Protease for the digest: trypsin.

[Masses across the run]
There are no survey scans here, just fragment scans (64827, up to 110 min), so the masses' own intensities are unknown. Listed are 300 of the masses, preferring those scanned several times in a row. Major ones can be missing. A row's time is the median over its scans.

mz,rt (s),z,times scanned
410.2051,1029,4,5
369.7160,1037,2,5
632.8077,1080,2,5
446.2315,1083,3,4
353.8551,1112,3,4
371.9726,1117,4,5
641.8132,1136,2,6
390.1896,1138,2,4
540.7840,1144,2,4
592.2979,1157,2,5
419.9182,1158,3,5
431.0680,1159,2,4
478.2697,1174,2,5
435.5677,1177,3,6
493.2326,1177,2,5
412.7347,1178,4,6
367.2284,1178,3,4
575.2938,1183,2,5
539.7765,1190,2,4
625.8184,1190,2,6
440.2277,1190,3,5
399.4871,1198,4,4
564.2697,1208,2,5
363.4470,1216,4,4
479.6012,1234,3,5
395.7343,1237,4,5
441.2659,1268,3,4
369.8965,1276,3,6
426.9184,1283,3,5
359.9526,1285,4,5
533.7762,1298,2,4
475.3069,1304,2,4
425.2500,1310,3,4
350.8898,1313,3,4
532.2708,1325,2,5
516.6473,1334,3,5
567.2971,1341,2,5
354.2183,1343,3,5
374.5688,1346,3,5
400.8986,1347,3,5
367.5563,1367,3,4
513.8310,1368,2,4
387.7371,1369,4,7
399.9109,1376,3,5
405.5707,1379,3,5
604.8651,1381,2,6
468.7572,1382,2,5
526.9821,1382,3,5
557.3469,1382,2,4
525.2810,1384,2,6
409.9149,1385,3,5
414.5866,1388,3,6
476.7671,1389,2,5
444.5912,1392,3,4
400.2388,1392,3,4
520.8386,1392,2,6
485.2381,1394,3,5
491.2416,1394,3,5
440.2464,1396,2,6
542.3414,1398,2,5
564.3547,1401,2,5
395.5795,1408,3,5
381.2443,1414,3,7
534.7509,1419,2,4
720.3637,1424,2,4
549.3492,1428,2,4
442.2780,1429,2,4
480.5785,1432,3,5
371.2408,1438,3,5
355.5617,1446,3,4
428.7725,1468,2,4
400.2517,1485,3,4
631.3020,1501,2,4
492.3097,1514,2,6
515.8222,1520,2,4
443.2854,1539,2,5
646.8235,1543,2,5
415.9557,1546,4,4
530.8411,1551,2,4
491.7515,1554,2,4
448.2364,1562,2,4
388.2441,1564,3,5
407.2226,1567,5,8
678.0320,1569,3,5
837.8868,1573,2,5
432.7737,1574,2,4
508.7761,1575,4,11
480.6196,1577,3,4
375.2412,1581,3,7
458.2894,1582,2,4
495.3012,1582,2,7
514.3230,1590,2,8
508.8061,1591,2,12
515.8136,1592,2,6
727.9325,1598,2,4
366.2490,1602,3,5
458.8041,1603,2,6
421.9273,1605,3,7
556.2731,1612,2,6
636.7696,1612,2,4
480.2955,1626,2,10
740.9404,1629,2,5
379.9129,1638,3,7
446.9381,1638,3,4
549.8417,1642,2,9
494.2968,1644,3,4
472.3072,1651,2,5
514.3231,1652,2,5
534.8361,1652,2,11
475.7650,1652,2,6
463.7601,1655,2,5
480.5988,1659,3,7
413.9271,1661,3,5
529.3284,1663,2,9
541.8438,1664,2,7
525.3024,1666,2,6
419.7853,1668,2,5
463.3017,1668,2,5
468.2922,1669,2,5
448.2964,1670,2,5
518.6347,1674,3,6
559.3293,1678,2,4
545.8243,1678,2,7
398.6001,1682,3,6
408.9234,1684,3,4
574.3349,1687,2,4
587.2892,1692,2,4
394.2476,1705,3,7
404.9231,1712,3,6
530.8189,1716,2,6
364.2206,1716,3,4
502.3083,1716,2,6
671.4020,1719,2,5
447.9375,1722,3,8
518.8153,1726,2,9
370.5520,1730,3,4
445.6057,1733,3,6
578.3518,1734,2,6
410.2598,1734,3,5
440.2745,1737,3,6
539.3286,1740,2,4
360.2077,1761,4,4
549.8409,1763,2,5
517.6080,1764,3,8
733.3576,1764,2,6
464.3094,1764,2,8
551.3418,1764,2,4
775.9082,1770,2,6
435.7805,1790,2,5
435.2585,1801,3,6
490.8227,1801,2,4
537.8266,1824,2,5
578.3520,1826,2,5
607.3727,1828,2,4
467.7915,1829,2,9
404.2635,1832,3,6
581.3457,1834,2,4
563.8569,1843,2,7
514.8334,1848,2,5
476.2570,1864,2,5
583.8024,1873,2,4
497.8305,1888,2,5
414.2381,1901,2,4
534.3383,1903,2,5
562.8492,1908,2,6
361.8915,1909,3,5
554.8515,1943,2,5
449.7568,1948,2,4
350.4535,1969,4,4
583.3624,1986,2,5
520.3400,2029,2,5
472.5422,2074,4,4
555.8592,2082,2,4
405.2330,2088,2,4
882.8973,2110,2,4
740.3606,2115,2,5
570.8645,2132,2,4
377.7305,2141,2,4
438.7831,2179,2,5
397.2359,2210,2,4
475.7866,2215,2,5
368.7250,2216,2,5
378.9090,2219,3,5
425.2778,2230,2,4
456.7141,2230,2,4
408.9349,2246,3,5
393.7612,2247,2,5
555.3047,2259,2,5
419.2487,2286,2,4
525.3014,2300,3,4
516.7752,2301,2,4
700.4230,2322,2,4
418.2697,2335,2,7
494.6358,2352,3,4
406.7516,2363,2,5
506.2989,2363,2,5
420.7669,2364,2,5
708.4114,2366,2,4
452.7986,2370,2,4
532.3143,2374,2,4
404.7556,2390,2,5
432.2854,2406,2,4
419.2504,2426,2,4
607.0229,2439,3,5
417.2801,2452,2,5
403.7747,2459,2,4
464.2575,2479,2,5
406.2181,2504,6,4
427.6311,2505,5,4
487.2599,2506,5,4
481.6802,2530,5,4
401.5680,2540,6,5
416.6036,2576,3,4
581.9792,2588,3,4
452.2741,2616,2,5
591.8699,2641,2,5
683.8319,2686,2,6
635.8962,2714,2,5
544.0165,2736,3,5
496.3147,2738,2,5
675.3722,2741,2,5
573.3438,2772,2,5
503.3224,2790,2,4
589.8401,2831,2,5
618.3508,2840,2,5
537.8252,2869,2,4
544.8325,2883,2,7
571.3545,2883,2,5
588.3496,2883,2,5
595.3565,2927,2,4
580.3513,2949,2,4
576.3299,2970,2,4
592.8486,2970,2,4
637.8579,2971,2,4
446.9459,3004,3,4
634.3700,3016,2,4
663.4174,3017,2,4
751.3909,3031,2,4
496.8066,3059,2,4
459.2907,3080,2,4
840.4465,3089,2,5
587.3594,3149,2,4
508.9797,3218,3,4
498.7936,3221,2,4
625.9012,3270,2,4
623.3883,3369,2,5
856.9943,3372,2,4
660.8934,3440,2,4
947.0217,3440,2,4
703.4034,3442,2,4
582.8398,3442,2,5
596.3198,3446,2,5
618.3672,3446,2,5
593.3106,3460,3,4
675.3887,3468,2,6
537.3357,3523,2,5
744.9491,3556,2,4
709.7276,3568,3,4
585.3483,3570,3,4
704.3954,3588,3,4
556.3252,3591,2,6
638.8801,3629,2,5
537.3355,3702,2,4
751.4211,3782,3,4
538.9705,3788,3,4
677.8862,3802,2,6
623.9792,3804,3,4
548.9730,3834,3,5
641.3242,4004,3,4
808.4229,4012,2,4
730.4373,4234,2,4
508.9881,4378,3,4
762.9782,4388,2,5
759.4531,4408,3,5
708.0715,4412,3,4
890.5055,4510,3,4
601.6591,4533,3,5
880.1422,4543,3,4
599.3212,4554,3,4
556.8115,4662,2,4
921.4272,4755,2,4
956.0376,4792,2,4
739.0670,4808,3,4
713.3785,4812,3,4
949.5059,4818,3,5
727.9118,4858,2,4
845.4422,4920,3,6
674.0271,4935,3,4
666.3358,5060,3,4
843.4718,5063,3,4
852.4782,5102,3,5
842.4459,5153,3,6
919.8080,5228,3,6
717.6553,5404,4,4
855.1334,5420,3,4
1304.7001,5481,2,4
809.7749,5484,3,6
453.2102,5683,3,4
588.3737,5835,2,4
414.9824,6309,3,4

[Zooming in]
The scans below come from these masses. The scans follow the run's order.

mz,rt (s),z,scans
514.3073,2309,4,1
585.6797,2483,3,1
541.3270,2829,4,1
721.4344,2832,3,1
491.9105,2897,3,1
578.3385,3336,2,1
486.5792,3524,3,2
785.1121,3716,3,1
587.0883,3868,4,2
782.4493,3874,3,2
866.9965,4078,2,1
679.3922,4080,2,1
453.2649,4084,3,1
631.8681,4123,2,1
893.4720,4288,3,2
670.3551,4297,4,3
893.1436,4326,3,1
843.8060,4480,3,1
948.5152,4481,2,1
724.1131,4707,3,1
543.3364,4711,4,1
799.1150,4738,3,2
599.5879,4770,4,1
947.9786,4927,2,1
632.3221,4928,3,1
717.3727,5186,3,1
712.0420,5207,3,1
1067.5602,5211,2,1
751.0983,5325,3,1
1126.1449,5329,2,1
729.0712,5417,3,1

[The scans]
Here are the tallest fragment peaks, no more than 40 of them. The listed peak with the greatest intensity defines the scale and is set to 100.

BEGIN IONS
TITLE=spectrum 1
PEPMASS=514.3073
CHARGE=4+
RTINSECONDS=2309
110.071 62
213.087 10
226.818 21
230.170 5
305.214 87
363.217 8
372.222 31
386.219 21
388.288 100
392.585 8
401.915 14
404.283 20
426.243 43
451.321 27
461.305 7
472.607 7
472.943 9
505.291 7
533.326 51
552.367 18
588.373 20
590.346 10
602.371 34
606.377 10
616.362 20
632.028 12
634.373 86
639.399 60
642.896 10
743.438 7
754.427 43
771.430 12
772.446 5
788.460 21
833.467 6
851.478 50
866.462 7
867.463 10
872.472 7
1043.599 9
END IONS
Putative IDs:
1. (tmtpro)-VETHK(tmtpro)PN(deam)STK(tmtpro) (high, 99%)
Assignments: H immonium = 110.071 | internal PN(deam) = 213.087 | whole tag = 305.214 | b4++ = 386.219 | b5+++ = 401.915 | b1 = 404.283 | y5++ = 426.243 | y1 = 451.321 | b7+++ = 472.607 | b7+++ 13C = 472.943 | b2 = 533.326 | y2 = 552.367 | b5++ = 602.371 | a3 = 606.377 | b3-H2O = 616.362 | b3 = 634.373 | y3 = 639.399 | a4 = 743.438 | y4 = 754.427 | b4 = 771.430 | y5-H2O = 833.467 | y5 = 851.478

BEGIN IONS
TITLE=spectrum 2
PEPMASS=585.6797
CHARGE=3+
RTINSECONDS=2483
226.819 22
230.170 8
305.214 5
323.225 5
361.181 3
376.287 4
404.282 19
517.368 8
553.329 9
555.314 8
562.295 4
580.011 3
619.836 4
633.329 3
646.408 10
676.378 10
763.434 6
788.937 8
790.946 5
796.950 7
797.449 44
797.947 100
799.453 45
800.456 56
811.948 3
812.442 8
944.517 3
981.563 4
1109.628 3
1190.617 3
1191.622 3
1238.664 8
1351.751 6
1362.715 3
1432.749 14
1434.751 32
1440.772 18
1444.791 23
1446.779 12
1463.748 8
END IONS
Putative IDs:
1. (tmtpro)-VIEQTSK(tmtpro)GER (high, 99%)
Assignments: whole tag = 305.214 | y3 = 361.181 | a1 = 376.287 | b1 = 404.282 | b2 = 517.368 | y7++ = 555.314 | y8++ = 619.836 | b3 = 646.408 | y9++ = 676.378 | y6 = 981.563 | y7 = 1109.628 | y8 = 1238.664 | y9 = 1351.751

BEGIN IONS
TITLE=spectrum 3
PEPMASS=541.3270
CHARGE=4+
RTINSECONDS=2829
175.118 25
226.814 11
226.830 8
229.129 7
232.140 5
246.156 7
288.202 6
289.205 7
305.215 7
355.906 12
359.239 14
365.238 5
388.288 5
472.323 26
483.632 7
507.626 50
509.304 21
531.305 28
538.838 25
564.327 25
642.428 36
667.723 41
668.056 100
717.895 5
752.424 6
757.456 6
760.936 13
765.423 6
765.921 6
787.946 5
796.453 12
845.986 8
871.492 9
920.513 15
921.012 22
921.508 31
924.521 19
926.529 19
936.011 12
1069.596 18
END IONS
Putative IDs:
1. (tmtpro)-REAK(tmtpro)PTNDAVLIAR (high, 99%)
Assignments: y1 = 175.118 | y2-NH3 = 229.129 | y2 = 246.156 | whole tag = 305.215 | y3 = 359.239 | b4+++ = 365.238 | y4 = 472.323 | b8+++ = 507.626 | b9+++ = 531.305 | b4-NH3++ = 538.838 | b10+++ = 564.327 | y6 = 642.428 | b8-NH3++ = 752.424 | y7 = 757.456 | b8++ = 760.936 | b9-NH3++ = 787.946 | b9++ = 796.453 | b10++ = 845.986 | y8 = 871.492 | y10 = 1069.596

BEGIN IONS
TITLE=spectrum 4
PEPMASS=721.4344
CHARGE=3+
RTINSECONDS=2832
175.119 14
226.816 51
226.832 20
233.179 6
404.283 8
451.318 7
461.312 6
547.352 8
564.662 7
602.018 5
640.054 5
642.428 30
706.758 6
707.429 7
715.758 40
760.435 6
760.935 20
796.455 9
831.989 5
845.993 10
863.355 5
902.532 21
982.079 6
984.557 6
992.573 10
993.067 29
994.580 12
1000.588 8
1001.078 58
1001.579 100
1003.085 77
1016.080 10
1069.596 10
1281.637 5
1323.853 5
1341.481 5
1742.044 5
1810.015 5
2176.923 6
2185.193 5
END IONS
Same neutral mass as scan 3, in a different charge state and at about the same time. Shared peaks include scan 3's b8++, b9++, b10++, y1, y6 and y10.
Putative IDs:
1. (tmtpro)-REAK(tmtpro)PTNDAVLIAR (high, 99%)
Assignments: y1 = 175.119 | b1 = 461.312 | b4++ = 547.352 | y6 = 642.428 | p-NH3+++ = 715.758 | b8++ = 760.935 | b9++ = 796.455 | b10++ = 845.993 | b11++ = 902.532 | y10 = 1069.596

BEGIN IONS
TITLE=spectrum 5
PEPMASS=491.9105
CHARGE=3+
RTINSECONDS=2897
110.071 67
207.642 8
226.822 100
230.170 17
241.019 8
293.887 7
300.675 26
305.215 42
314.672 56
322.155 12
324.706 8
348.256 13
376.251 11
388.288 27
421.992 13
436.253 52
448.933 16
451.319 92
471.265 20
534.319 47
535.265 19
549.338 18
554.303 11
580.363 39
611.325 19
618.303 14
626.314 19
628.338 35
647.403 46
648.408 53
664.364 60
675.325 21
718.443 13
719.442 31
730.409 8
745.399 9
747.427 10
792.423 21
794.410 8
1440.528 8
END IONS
Putative IDs:
1. (tmtpro)-MLDAGM(ox)NVM(ox)R (high, 99%)
Assignments: whole tag = 305.215 | y2 = 322.155 | b1 = 436.253 | y4-CH4SO = 471.265 | y4 = 535.265 | b2 = 549.338 | y5-CH4SO = 618.303 | b3 = 664.364 | y6-CH4SO = 675.325 | b5 = 792.423

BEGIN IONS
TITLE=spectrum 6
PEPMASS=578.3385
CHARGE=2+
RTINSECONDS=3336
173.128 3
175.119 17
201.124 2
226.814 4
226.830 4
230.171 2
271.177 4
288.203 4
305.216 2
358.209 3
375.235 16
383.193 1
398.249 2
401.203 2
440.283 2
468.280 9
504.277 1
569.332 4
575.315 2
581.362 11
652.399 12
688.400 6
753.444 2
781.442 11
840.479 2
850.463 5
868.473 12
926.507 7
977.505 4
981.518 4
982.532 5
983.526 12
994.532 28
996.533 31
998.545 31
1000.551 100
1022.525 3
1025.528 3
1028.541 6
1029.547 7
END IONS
Putative IDs:
1. (tmtpro)-YLAESLR (low, 50%)
2. (tmtpro)-YLAESIR (low, 50%)
I/L variants: identical fragment masses.
Assignments for the leading candidate: y1 = 175.119 | y2-NH3 = 271.177 | y2 = 288.203 | whole tag = 305.216 | y3-NH3 = 358.209 | y3 = 375.235 | internal LAES = 401.203 | a1 = 440.283 | b1 = 468.280 | y4 = 504.277 | p-H2O++ = 569.332 | y5 = 575.315 | b2 = 581.362 | b3 = 652.399 | y6 = 688.400 | a4 = 753.444 | b4 = 781.442 | a5 = 840.479 | b5-H2O = 850.463 | b5 = 868.473

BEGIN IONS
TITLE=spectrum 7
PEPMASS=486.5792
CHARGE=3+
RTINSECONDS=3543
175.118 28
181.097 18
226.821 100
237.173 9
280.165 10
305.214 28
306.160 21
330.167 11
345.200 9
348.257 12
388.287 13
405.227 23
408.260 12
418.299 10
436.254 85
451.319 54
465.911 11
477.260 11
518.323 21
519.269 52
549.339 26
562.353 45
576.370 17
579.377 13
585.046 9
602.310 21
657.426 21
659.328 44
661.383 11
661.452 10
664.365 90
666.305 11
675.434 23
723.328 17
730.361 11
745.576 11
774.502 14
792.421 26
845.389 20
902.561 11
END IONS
Compared with scan 5, this peptide measures about 15.99 Da lighter. Recurring here: that scan's b1, b2, b3 and b5. Shifted by that mass: that scan's y2 to 306.160, y4 to 519.269.
Putative IDs:
1. (tmtpro)-MLDAGM(ox)NVMR (high, 99%)
Assignments: y1 = 175.118 | whole tag = 305.214 | y2 = 306.160 | y3 = 405.227 | a1 = 408.260 | b1 = 436.254 | y4 = 519.269 | b2 = 549.339 | y5-CH4SO = 602.310 | y6-CH4SO = 659.328 | b3 = 664.365 | y5 = 666.305 | y6 = 723.328 | y7-CH4SO = 730.361 | b5 = 792.421 | y8-CH4SO = 845.389

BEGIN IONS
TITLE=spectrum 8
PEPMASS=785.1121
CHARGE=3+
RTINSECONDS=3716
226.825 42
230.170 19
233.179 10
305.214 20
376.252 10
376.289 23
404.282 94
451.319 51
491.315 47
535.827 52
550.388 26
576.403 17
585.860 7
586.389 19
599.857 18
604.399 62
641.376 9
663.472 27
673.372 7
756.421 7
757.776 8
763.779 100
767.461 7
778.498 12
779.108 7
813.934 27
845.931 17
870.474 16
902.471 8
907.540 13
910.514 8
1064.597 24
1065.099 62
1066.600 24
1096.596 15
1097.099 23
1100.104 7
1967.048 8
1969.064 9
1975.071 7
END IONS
Putative IDs:
1. (tmtpro)-AK(tmtpro)FDQM(ox)TEDLVK(tmtpro) (high, 99%)
Assignments: whole tag = 305.214 | b1 = 376.252 | y1 = 451.319 | b4++ = 535.827 | y2 = 550.388 | b5++ = 599.857 | y3 = 663.472 | b6++ = 673.372 | p-CH4SO+++ = 763.779 | y4 = 778.498 | p-H2O+++ = 779.108 | b9++ = 845.931 | b10++ = 902.471 | y5 = 907.540

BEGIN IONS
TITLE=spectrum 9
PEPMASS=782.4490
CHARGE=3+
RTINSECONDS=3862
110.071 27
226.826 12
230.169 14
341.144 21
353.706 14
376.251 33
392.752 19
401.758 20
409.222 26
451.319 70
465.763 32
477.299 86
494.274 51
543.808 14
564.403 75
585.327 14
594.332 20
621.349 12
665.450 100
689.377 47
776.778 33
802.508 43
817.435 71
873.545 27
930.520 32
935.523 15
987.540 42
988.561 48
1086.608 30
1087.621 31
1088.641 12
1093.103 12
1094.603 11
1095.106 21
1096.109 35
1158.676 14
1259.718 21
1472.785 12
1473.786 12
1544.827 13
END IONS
Putative IDs:
1. (tmtpro)-ATPDQLGVTAVDAHTLK(tmtpro) (high, 99%)
Assignments: H immonium = 110.071 | internal PDQ = 341.144 | b1 = 376.251 | y4-H2O++ = 392.752 | y4++ = 401.758 | y1 = 451.319 | b2 = 477.299 | y2 = 564.403 | y3 = 665.450 | b4 = 689.377 | p-NH3+++ = 776.778 | y4 = 802.508 | b5 = 817.435 | y5 = 873.545 | b6 = 930.520 | b7 = 987.540 | b8 = 1086.608 | y8 = 1158.676 | y9 = 1259.718 | b12 = 1472.785 | b12 13C = 1473.786

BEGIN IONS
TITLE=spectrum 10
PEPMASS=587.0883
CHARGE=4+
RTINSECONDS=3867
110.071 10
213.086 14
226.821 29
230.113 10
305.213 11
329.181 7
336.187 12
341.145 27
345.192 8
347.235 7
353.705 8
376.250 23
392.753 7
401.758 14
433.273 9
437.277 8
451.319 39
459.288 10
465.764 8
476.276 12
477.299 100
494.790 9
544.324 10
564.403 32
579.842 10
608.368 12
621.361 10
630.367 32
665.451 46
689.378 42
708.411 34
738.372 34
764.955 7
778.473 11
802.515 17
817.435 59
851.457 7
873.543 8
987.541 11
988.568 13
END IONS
Same neutral mass as scan 9, at another charge and at about the same time. Shared peaks include scan 9's b5, b7, y1, y2, y3, y4, y4++ and y5.
Putative IDs:
1. (tmtpro)-ATPDQLGVTAVDAHTLK(tmtpro) (high, 99%)
Assignments: H immonium = 110.071 | internal PD = 213.086 | whole tag = 305.213 | internal GVTA = 329.181 | internal PDQ = 341.145 | b1 = 376.250 | y4-H2O++ = 392.753 | y4++ = 401.758 | y5++ = 437.277 | y1 = 451.319 | b2-H2O = 459.288 | b2 = 477.299 | y6++ = 494.790 | y7++ = 544.324 | y2 = 564.403 | y8++ = 579.842 | y9-H2O++ = 621.361 | y9++ = 630.367 | y3 = 665.451 | b4 = 689.378 | y11++ = 708.411 | y12++ = 764.955 | y4 = 802.515 | b5 = 817.435 | y5 = 873.543 | b7 = 987.541 | y6 = 988.568

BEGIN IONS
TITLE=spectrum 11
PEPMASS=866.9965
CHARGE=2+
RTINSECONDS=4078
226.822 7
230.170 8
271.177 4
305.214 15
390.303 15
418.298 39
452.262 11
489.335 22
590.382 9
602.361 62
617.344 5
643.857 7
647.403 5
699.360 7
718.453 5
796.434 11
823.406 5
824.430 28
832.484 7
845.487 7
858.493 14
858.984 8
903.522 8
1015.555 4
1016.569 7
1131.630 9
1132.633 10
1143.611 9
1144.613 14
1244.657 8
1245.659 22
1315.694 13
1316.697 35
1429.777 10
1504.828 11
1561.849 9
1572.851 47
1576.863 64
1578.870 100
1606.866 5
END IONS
Putative IDs:
1. (tmtpro)-LATGANALDTAAAIR (high, 99%)
Assignments: y2-NH3 = 271.177 | whole tag = 305.214 | a1 = 390.303 | b1 = 418.298 | b2 = 489.335 | b3 = 590.382 | y6 = 602.361 | b4 = 647.403 | b6 = 832.484 | b7 = 903.522 | y10 = 1015.555 | b9 = 1131.630 | b9 13C = 1132.633 | y12 = 1143.611 | y13 = 1244.657 | y14 = 1315.694

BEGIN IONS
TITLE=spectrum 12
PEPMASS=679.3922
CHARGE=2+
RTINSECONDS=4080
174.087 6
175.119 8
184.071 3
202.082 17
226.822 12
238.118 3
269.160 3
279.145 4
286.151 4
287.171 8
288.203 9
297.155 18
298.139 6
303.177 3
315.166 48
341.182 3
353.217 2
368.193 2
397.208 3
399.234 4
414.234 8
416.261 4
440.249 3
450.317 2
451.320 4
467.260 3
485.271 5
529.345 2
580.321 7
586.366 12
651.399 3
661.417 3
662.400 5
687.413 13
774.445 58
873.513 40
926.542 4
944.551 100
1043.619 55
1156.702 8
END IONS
Putative IDs:
1. NSLVAVSTGLLQR (high, 99%)
Assignments: a2 = 174.087 | y1 = 175.119 | b2-H2O = 184.071 | b2 = 202.082 | y2-NH3 = 286.151 | a3 = 287.171 | b3-H2O = 297.155 | b3-NH3 = 298.139 | y2 = 303.177 | b3 = 315.166 | b4-NH3 = 397.208 | y3-NH3 = 399.234 | b4 = 414.234 | y3 = 416.261 | b5-H2O = 467.260 | b5 = 485.271 | y4 = 529.345 | y5 = 586.366 | y6 = 687.413 | y7 = 774.445 | y8 = 873.513 | y9-H2O = 926.542 | y9 = 944.551 | y10 = 1043.619 | y11 = 1156.702

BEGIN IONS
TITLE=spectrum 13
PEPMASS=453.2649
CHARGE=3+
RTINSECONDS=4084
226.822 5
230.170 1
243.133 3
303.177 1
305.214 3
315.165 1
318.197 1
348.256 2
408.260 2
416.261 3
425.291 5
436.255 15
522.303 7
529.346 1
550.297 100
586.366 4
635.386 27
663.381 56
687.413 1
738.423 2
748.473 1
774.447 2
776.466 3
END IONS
Same neutral mass as scan 12, at another charge and at about the same time. Recurring here: that scan's b3, y2, y3, y4, y5, y6 and y7.
Putative IDs:
1. NSLVAVSTGLLQR (fairly high, 90%)
Assignments: y2 = 303.177 | b3 = 315.165 | y3 = 416.261 | y4 = 529.346 | y5 = 586.366 | y6 = 687.413 | y7 = 774.447

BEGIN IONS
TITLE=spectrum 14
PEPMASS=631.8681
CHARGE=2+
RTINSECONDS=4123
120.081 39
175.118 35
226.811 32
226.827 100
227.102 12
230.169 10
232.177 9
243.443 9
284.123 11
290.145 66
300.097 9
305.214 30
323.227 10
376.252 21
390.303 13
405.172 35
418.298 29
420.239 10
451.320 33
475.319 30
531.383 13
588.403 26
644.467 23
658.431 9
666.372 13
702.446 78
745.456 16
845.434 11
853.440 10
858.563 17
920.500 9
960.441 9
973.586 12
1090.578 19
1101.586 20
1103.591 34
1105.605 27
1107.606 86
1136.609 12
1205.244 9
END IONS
Putative IDs:
1. (tmtpro)-ILLVDDDR (high, 99%)
Assignments: y1 = 175.118 | y2 = 290.145 | whole tag = 305.214 | a1 = 390.303 | y3 = 405.172 | b1 = 418.298 | b2 = 531.383 | b3 = 644.467 | y7 = 845.434 | b5 = 858.563 | b6 = 973.586

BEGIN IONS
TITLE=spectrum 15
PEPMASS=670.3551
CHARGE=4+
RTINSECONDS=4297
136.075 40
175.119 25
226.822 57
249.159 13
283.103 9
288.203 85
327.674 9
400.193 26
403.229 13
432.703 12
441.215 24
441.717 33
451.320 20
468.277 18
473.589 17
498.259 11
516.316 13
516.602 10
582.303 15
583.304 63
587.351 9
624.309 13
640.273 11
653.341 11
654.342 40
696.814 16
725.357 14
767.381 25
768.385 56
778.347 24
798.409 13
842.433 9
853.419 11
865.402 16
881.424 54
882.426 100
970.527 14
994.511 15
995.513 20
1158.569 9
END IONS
Putative IDs:
1. (tmtpro)-YDANNIYLATFYSETRK(tmtpro) at M+1 (fairly high, 90%)
Assignments: Y immonium = 136.075 | y1 = 451.320 | b1 = 468.277 | b2 = 583.304 | b3 = 654.342 | b4 = 768.385 | b5-NH3 = 865.402 | b5 = 882.426 | b6 = 995.513 | b7 = 1158.569

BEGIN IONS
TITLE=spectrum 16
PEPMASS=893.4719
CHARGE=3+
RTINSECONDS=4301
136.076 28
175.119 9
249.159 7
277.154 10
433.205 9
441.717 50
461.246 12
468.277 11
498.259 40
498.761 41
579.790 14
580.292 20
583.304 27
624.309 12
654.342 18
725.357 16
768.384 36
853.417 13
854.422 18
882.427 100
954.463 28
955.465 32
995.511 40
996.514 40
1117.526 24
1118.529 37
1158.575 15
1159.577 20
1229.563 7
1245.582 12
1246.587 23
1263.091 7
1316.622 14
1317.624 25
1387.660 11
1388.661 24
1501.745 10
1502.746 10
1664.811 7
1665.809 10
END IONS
Putative IDs:
1. (tmtpro)-YDANNIYLATFYSETRK(tmtpro) at M+1 (low, 45%)
Assignments: Y immonium = 136.076 | b1 = 468.277 | b2 = 583.304 | b3 = 654.342 | b4 = 768.384 | b5 = 882.427 | b6 = 995.511 | b6 13C = 996.514 | b7 = 1158.575 | b7 13C = 1159.577

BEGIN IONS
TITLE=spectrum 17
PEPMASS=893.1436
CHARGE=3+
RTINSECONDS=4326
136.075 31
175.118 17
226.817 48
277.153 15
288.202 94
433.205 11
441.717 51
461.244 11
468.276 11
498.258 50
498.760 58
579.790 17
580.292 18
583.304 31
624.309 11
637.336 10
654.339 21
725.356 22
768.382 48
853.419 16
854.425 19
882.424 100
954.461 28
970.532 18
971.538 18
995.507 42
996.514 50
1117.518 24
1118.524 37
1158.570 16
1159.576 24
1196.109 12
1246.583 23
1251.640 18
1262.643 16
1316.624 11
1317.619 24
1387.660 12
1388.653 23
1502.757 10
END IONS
Putative IDs:
1. (tmtpro)-YDANNIYLATFYSETRK(tmtpro) (fairly high, 90%)
Assignments: Y immonium = 136.075 | b1 = 468.276 | b2 = 583.304 | b3 = 654.339 | b4 = 768.382 | a5 = 854.425 | b5 = 882.424 | b6 = 995.507 | b6 13C = 996.514 | b7 = 1158.570

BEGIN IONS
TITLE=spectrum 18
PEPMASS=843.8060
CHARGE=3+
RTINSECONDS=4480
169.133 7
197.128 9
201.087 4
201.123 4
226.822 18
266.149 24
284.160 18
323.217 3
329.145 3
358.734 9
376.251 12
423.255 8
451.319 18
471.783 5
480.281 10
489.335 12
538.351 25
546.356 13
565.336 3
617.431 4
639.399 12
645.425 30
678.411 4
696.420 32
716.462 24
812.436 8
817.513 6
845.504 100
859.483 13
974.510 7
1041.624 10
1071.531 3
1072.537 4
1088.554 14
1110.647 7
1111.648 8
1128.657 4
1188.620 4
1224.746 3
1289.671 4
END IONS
Putative IDs:
1. (tmtpro)-AIGVAEPVSITVNDYGTSK(tmtpro) (high, 99%)
Assignments: internal PV-CO = 169.133 | internal PV = 197.128 | internal AE = 201.087 | internal SI = 201.123 | internal PVS-H2O = 266.149 | internal PVS = 284.160 | internal VND = 329.145 | b1 = 376.251 | y1 = 451.319 | b2 = 489.335 | y2 = 538.351 | b3 = 546.356 | a4 = 617.431 | y3 = 639.399 | b4 = 645.425 | y4-H2O = 678.411 | y4 = 696.420 | b5 = 716.462 | a6 = 817.513 | b6 = 845.504 | y5 = 859.483 | y6 = 974.510 | b8 = 1041.624 | y7-NH3 = 1071.531 | y7-NH3 13C = 1072.537 | y7 = 1088.554 | b9-H2O = 1110.647 | b9-H2O 13C = 1111.648 | b9 = 1128.657

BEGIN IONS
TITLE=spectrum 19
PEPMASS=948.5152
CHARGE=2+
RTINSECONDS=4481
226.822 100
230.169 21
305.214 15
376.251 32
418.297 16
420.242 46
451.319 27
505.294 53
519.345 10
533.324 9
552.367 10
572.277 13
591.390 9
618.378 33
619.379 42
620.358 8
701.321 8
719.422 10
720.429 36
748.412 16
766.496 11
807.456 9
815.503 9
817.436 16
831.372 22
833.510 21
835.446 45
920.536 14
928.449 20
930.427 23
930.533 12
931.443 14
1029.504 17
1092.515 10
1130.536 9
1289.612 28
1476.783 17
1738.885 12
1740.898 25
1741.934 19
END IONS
Putative IDs:
1. (tmtpro)-N(deam)LMTSYDTLTK(tmtpro) (medium, 65%)
Assignments: whole tag = 305.214 | b1 = 420.242 | y1 = 451.319 | b2 = 533.324 | y2 = 552.367 | y4 = 766.496 | b7 = 1130.536 | y10 = 1476.783

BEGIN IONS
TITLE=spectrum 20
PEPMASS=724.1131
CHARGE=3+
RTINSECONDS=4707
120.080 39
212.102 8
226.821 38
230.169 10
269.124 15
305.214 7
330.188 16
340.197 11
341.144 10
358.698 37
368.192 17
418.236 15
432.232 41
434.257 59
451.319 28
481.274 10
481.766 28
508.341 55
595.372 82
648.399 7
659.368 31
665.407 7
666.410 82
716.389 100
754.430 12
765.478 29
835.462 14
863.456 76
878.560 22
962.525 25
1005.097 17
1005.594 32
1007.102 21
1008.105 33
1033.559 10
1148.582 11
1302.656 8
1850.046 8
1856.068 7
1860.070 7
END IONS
Putative IDs:
1. (tmtpro)-GLEQIK(tmtpro)DDVLK(tmtpro) (low, 60%)
Assignments: whole tag = 305.214 | y1 = 451.319 | b8++ = 754.430
Likely also present: (tmtpro)-EPQGFVADATINTPNGVLVASGK(tmtpro) (4+, m/z 724.15): y2 = 508.341 | y3 = 595.372 | b3 = 659.368 | y4 = 666.410 | b4 = 716.389 | y5 = 765.478 | b5 = 863.456 | y6 = 878.560 | b6 = 962.525 | b7 = 1033.559

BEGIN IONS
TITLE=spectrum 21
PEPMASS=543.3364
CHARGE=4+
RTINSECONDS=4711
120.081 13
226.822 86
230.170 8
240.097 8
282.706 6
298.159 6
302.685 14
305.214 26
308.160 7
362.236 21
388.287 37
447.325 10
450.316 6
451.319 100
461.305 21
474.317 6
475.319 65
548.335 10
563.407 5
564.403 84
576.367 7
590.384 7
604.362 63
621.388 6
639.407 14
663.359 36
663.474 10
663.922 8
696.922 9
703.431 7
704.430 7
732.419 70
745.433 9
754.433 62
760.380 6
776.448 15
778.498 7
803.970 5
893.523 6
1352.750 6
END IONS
Putative IDs:
1. (tmtpro)-GLEQIK(tmtpro)DDVLK(tmtpro) (high, 99%)
Assignments: y2++ = 282.706 | whole tag = 305.214 | b1 = 362.236 | a2 = 447.325 | y1 = 451.319 | b2 = 475.319 | internal K(tmtpro)D = 548.335 | y2 = 564.403 | a3 = 576.367 | b3 = 604.362 | b6++ = 639.407 | internal K(tmtpro)DD = 663.359 | y3 = 663.474 | b7++ = 696.922 | a4 = 704.430 | b4 = 732.419 | b8-H2O++ = 745.433 | b8++ = 754.433 | internal IK(tmtpro)DD = 776.448 | y4 = 778.498 | b9++ = 803.970 | y5 = 893.523

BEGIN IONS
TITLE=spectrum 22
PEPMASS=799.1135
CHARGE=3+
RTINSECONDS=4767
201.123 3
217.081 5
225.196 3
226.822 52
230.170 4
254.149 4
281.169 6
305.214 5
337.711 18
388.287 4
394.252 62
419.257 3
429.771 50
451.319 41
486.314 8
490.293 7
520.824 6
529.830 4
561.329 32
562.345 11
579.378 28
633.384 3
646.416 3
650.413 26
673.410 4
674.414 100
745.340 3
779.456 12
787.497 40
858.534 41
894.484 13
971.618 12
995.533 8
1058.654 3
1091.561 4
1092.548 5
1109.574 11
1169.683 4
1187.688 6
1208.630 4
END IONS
Putative IDs:
1. (tmtpro)-NAALIALSEVNTDEAQK(tmtpro) (high, 99%)
Assignments: internal LS = 201.123 | internal SE = 217.081 | whole tag = 305.214 | b1 = 419.257 | y1 = 451.319 | b2 = 490.293 | b3 = 561.329 | y2-NH3 = 562.345 | y2 = 579.378 | y3-NH3 = 633.384 | a4 = 646.416 | y3 = 650.413 | b4 = 674.414 | y4 = 779.456 | b5 = 787.497 | b6 = 858.534 | y5 = 894.484 | b7 = 971.618 | y6 = 995.533 | b8 = 1058.654 | y7-H2O = 1091.561 | y7-NH3 = 1092.548 | y7 = 1109.574 | b9-H2O = 1169.683 | b9 = 1187.688 | y8 = 1208.630

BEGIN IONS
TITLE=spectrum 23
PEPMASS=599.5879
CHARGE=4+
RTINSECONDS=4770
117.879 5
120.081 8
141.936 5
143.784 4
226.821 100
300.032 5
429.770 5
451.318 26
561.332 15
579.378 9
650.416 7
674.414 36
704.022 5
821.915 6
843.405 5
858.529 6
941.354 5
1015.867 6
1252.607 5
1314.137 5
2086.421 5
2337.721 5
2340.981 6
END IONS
Same neutral mass as scan 22, at another charge and at about the same time. Shared peaks include that scan's b3, b4, b6, y1, y2 and y3.
Putative IDs:
1. (tmtpro)-NAALIALSEVNTDEAQK(tmtpro) (fairly high, 90%)
Assignments: y1 = 451.318 | b3 = 561.332 | y2 = 579.378 | y3 = 650.416 | b4 = 674.414 | b6 = 858.529

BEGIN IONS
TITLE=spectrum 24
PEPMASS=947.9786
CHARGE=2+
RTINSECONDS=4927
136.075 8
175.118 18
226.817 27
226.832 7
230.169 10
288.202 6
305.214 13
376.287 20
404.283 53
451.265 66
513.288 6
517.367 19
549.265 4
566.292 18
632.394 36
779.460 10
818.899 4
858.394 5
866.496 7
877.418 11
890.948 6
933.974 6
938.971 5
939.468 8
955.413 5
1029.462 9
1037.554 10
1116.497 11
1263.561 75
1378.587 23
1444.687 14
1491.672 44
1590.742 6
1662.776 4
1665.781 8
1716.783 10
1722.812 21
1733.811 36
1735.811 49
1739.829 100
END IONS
Putative IDs:
1. (tmtpro)-VIDFSGNYEDYLR (high, 99%)
Assignments: Y immonium = 136.075 | y1 = 175.118 | y2 = 288.202 | whole tag = 305.214 | a1 = 376.287 | b1 = 404.283 | y3 = 451.265 | b2 = 517.367 | y4-NH3 = 549.265 | y4 = 566.292 | b3 = 632.394 | b4 = 779.460 | y6 = 858.394 | b5 = 866.496 | p-H2O++ = 938.971 | p-NH3++ = 939.468 | y7-NH3 = 955.413 | y8 = 1029.462 | b7 = 1037.554 | y9 = 1116.497 | y10 = 1263.561 | y11 = 1378.587 | b10 = 1444.687 | y12 = 1491.672

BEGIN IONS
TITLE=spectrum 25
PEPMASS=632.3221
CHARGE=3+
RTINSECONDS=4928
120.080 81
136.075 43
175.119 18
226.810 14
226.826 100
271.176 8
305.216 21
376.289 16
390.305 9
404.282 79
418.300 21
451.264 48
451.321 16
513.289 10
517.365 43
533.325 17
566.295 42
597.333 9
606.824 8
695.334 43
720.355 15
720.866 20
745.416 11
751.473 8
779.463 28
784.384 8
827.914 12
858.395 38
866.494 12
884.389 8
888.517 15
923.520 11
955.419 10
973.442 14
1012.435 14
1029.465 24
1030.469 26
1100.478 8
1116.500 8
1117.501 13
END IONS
The same neutral mass as scan 24, in a different charge state and at about the same time. Recurring here: that scan's b4, b5, y1, y3, y4, y6, y8 and y9.
Putative IDs:
1. (tmtpro)-VIDFSGNYEDYLR (high, 99%)
Assignments: F immonium = 120.080 | Y immonium = 136.075 | y1 = 175.119 | y2-NH3 = 271.176 | whole tag = 305.216 | a1 = 376.289 | b1 = 404.282 | y3 = 451.264 | b2 = 517.365 | y4 = 566.295 | y5 = 695.334 | b4 = 779.463 | y6 = 858.395 | b5 = 866.494 | b6 = 923.520 | y7-NH3 = 955.419 | y8-NH3 = 1012.435 | y8 = 1029.465 | y8 13C = 1030.469 | y9 = 1116.500

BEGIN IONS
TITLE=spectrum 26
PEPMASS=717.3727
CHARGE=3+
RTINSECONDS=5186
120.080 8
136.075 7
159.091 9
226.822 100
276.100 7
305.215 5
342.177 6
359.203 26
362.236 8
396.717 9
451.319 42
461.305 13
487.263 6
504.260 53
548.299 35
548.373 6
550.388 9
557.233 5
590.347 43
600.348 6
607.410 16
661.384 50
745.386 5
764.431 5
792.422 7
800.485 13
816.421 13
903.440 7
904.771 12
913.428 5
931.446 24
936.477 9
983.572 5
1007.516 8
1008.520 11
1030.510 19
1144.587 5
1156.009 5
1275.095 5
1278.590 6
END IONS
Putative IDs:
1. (tmtpro)-GADLM(ox)QALVDSELQPSR (high, 99%)
Assignments: whole tag = 305.215 | y3-NH3 = 342.177 | y3 = 359.203 | b1 = 362.236 | y4 = 487.263 | b3 = 548.299 | y5 = 600.348 | b4 = 661.384 | y7 = 816.421 | y8 = 931.446 | b6 = 936.477 | b7 = 1007.516 | y9 = 1030.510

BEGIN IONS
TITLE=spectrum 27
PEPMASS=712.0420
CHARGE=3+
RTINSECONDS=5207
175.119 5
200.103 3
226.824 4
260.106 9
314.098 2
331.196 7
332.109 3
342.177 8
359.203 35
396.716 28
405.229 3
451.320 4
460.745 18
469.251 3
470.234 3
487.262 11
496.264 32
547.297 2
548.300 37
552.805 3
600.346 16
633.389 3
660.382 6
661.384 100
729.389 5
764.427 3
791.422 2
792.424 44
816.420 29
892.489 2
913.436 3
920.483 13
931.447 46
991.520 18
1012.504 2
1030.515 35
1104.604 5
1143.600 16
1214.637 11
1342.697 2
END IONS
Against scan 26, this peptide measures about 15.99 Da lighter. The peaks in common include that scan's b3, b4, y3, y4, y5, y7, y8 and y9. Shifted by that mass: scan 26's b6 to 920.483, b7 to 991.520.
Putative IDs:
1. (tmtpro)-GADLMQALVDSELQPSR (high, 99%)
Assignments: y1 = 175.119 | internal QA = 200.103 | internal MQ = 260.106 | internal DSE-H2O = 314.098 | internal DSE = 332.109 | y3-NH3 = 342.177 | y3 = 359.203 | y4-H2O = 469.251 | y4-NH3 = 470.234 | y4 = 487.262 | b3 = 548.300 | y5 = 600.346 | a4 = 633.389 | b4 = 661.384 | y6 = 729.389 | a5 = 764.427 | b5 = 792.424 | y7 = 816.420 | a6 = 892.489 | y8-H2O = 913.436 | b6 = 920.483 | y8 = 931.447 | b7 = 991.520 | y9-H2O = 1012.504 | y9 = 1030.515 | b8 = 1104.604 | y10 = 1143.600 | y11 = 1214.637 | y12 = 1342.697

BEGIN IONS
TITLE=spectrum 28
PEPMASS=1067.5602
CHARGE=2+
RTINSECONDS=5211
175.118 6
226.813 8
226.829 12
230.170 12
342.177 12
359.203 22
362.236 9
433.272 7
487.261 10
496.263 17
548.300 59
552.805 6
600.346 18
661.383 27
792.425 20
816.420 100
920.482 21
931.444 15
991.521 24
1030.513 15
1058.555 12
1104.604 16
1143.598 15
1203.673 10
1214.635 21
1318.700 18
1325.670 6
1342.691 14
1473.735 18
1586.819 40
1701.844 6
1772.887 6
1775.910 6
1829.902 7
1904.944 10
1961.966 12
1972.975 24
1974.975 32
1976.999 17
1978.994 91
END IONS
The same neutral mass as scan 27, in a different charge state and at about the same time. The peaks in common include that scan's y4, y5, y7, y8, y9, y10, y11 and y12.
Putative IDs:
1. (tmtpro)-GADLMQALVDSELQPSR (high, 99%)
Assignments: y1 = 175.118 | y3-NH3 = 342.177 | y3 = 359.203 | b1 = 362.236 | b2 = 433.272 | y4 = 487.261 | b3 = 548.300 | y5 = 600.346 | b4 = 661.383 | b5 = 792.425 | y7 = 816.420 | b6 = 920.482 | y8 = 931.444 | b7 = 991.521 | y9 = 1030.513 | p-H2O++ = 1058.555 | b8 = 1104.604 | y10 = 1143.598 | b9 = 1203.673 | y11 = 1214.635 | b10 = 1318.700 | y12-NH3 = 1325.670 | y12 = 1342.691 | y13 = 1473.735 | y14 = 1586.819 | y15 = 1701.844 | y16 = 1772.887 | b14 = 1775.910

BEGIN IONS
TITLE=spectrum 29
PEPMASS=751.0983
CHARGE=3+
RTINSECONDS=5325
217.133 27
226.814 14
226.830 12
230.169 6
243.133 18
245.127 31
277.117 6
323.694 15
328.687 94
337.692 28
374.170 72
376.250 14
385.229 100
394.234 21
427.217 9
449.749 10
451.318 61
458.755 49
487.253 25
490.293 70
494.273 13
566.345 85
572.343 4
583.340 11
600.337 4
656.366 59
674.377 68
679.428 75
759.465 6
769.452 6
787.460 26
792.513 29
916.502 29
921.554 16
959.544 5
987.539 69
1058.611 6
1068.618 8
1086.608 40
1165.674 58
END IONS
Putative IDs:
1. (tmtpro)-ANPSLEAVPFEILDK(tmtpro) (high, 99%)
Assignments: internal PF-CO = 217.133 | internal LE = 243.133 | internal PF = 245.127 | internal FE = 277.117 | internal PFE = 374.170 | b1 = 376.250 | internal PSLE = 427.217 | y1 = 451.318 | internal PFEI = 487.253 | b2 = 490.293 | y2 = 566.345 | y7++ = 583.340 | internal PFEIL = 600.337 | b4-H2O = 656.366 | b4 = 674.377 | y3 = 679.428 | a5 = 759.465 | b5-H2O = 769.452 | b5 = 787.460 | y4 = 792.513 | b6 = 916.502 | y5 = 921.554 | a7 = 959.544 | b7 = 987.539 | a8 = 1058.611 | y6 = 1068.618 | b8 = 1086.608 | y7 = 1165.674

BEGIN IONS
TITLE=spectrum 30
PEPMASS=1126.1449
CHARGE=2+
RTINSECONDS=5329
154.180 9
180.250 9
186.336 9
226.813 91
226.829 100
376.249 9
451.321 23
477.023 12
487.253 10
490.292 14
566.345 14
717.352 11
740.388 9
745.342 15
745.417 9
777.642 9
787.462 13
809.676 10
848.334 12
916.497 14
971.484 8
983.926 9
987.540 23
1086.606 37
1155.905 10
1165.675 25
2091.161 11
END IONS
Same neutral mass as scan 29, at another charge and at about the same time. Recurring here: scan 29's b2, b5, b6, b7, b8, y1, y2 and y7.
Putative IDs:
1. (tmtpro)-ANPSLEAVPFEILDK(tmtpro) (high, 99%)
Assignments: b1 = 376.249 | y1 = 451.321 | internal PFEI = 487.253 | b2 = 490.292 | y2 = 566.345 | b5 = 787.462 | b6 = 916.497 | b7 = 987.540 | b8 = 1086.606 | y7 = 1165.675

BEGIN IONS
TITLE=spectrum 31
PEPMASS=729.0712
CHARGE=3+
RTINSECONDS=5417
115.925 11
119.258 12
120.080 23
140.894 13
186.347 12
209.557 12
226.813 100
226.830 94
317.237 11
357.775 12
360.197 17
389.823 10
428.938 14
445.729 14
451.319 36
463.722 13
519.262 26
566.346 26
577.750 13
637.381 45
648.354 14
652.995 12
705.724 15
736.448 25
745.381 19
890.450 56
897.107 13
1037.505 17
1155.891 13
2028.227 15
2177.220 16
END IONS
Putative IDs:
1. (tmtpro)-VEDAGNFLDALVADK(tmtpro) (high, 99%)
Assignments: F immonium = 120.080 | y1 = 451.319 | y2 = 566.346 | y3 = 637.381 | b3 = 648.354 | y4 = 736.448 | b6 = 890.450 | b7 = 1037.505

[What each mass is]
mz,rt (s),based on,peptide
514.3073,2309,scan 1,(tmtpro)-VETHK(tmtpro)PN(deam)STK(tmtpro)
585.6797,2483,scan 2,(tmtpro)-VIEQTSK(tmtpro)GER
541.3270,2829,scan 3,(tmtpro)-REAK(tmtpro)PTNDAVLIAR
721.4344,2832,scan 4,(tmtpro)-REAK(tmtpro)PTNDAVLIAR
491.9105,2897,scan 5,(tmtpro)-MLDAGM(ox)NVM(ox)R
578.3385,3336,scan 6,(tmtpro)-YLAESLR (I or L uncertain)
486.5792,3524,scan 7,(tmtpro)-MLDAGM(ox)NVMR
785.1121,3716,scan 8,(tmtpro)-AK(tmtpro)FDQM(ox)TEDLVK(tmtpro)
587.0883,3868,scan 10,(tmtpro)-ATPDQLGVTAVDAHTLK(tmtpro)
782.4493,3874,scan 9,(tmtpro)-ATPDQLGVTAVDAHTLK(tmtpro)
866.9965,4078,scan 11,(tmtpro)-LATGANALDTAAAIR
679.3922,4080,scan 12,NSLVAVSTGLLQR
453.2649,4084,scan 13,NSLVAVSTGLLQR
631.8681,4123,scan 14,(tmtpro)-ILLVDDDR
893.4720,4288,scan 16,(tmtpro)-YDANNIYLATFYSETRK(tmtpro) at M+1 (only a guess)
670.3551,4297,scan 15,(tmtpro)-YDANNIYLATFYSETRK(tmtpro) at M+1
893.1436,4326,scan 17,(tmtpro)-YDANNIYLATFYSETRK(tmtpro)
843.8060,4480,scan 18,(tmtpro)-AIGVAEPVSITVNDYGTSK(tmtpro)
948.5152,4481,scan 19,(tmtpro)-N(deam)LMTSYDTLTK(tmtpro) (uncertain)
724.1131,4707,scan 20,(tmtpro)-GLEQIK(tmtpro)DDVLK(tmtpro) (uncertain)
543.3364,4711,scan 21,(tmtpro)-GLEQIK(tmtpro)DDVLK(tmtpro)
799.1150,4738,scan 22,(tmtpro)-NAALIALSEVNTDEAQK(tmtpro)
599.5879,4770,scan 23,(tmtpro)-NAALIALSEVNTDEAQK(tmtpro)
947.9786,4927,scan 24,(tmtpro)-VIDFSGNYEDYLR
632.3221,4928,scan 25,(tmtpro)-VIDFSGNYEDYLR
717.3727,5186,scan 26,(tmtpro)-GADLM(ox)QALVDSELQPSR
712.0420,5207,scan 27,(tmtpro)-GADLMQALVDSELQPSR
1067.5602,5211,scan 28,(tmtpro)-GADLMQALVDSELQPSR
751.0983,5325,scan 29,(tmtpro)-ANPSLEAVPFEILDK(tmtpro)
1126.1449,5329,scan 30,(tmtpro)-ANPSLEAVPFEILDK(tmtpro)
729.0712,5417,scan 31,(tmtpro)-VEDAGNFLDALVADK(tmtpro)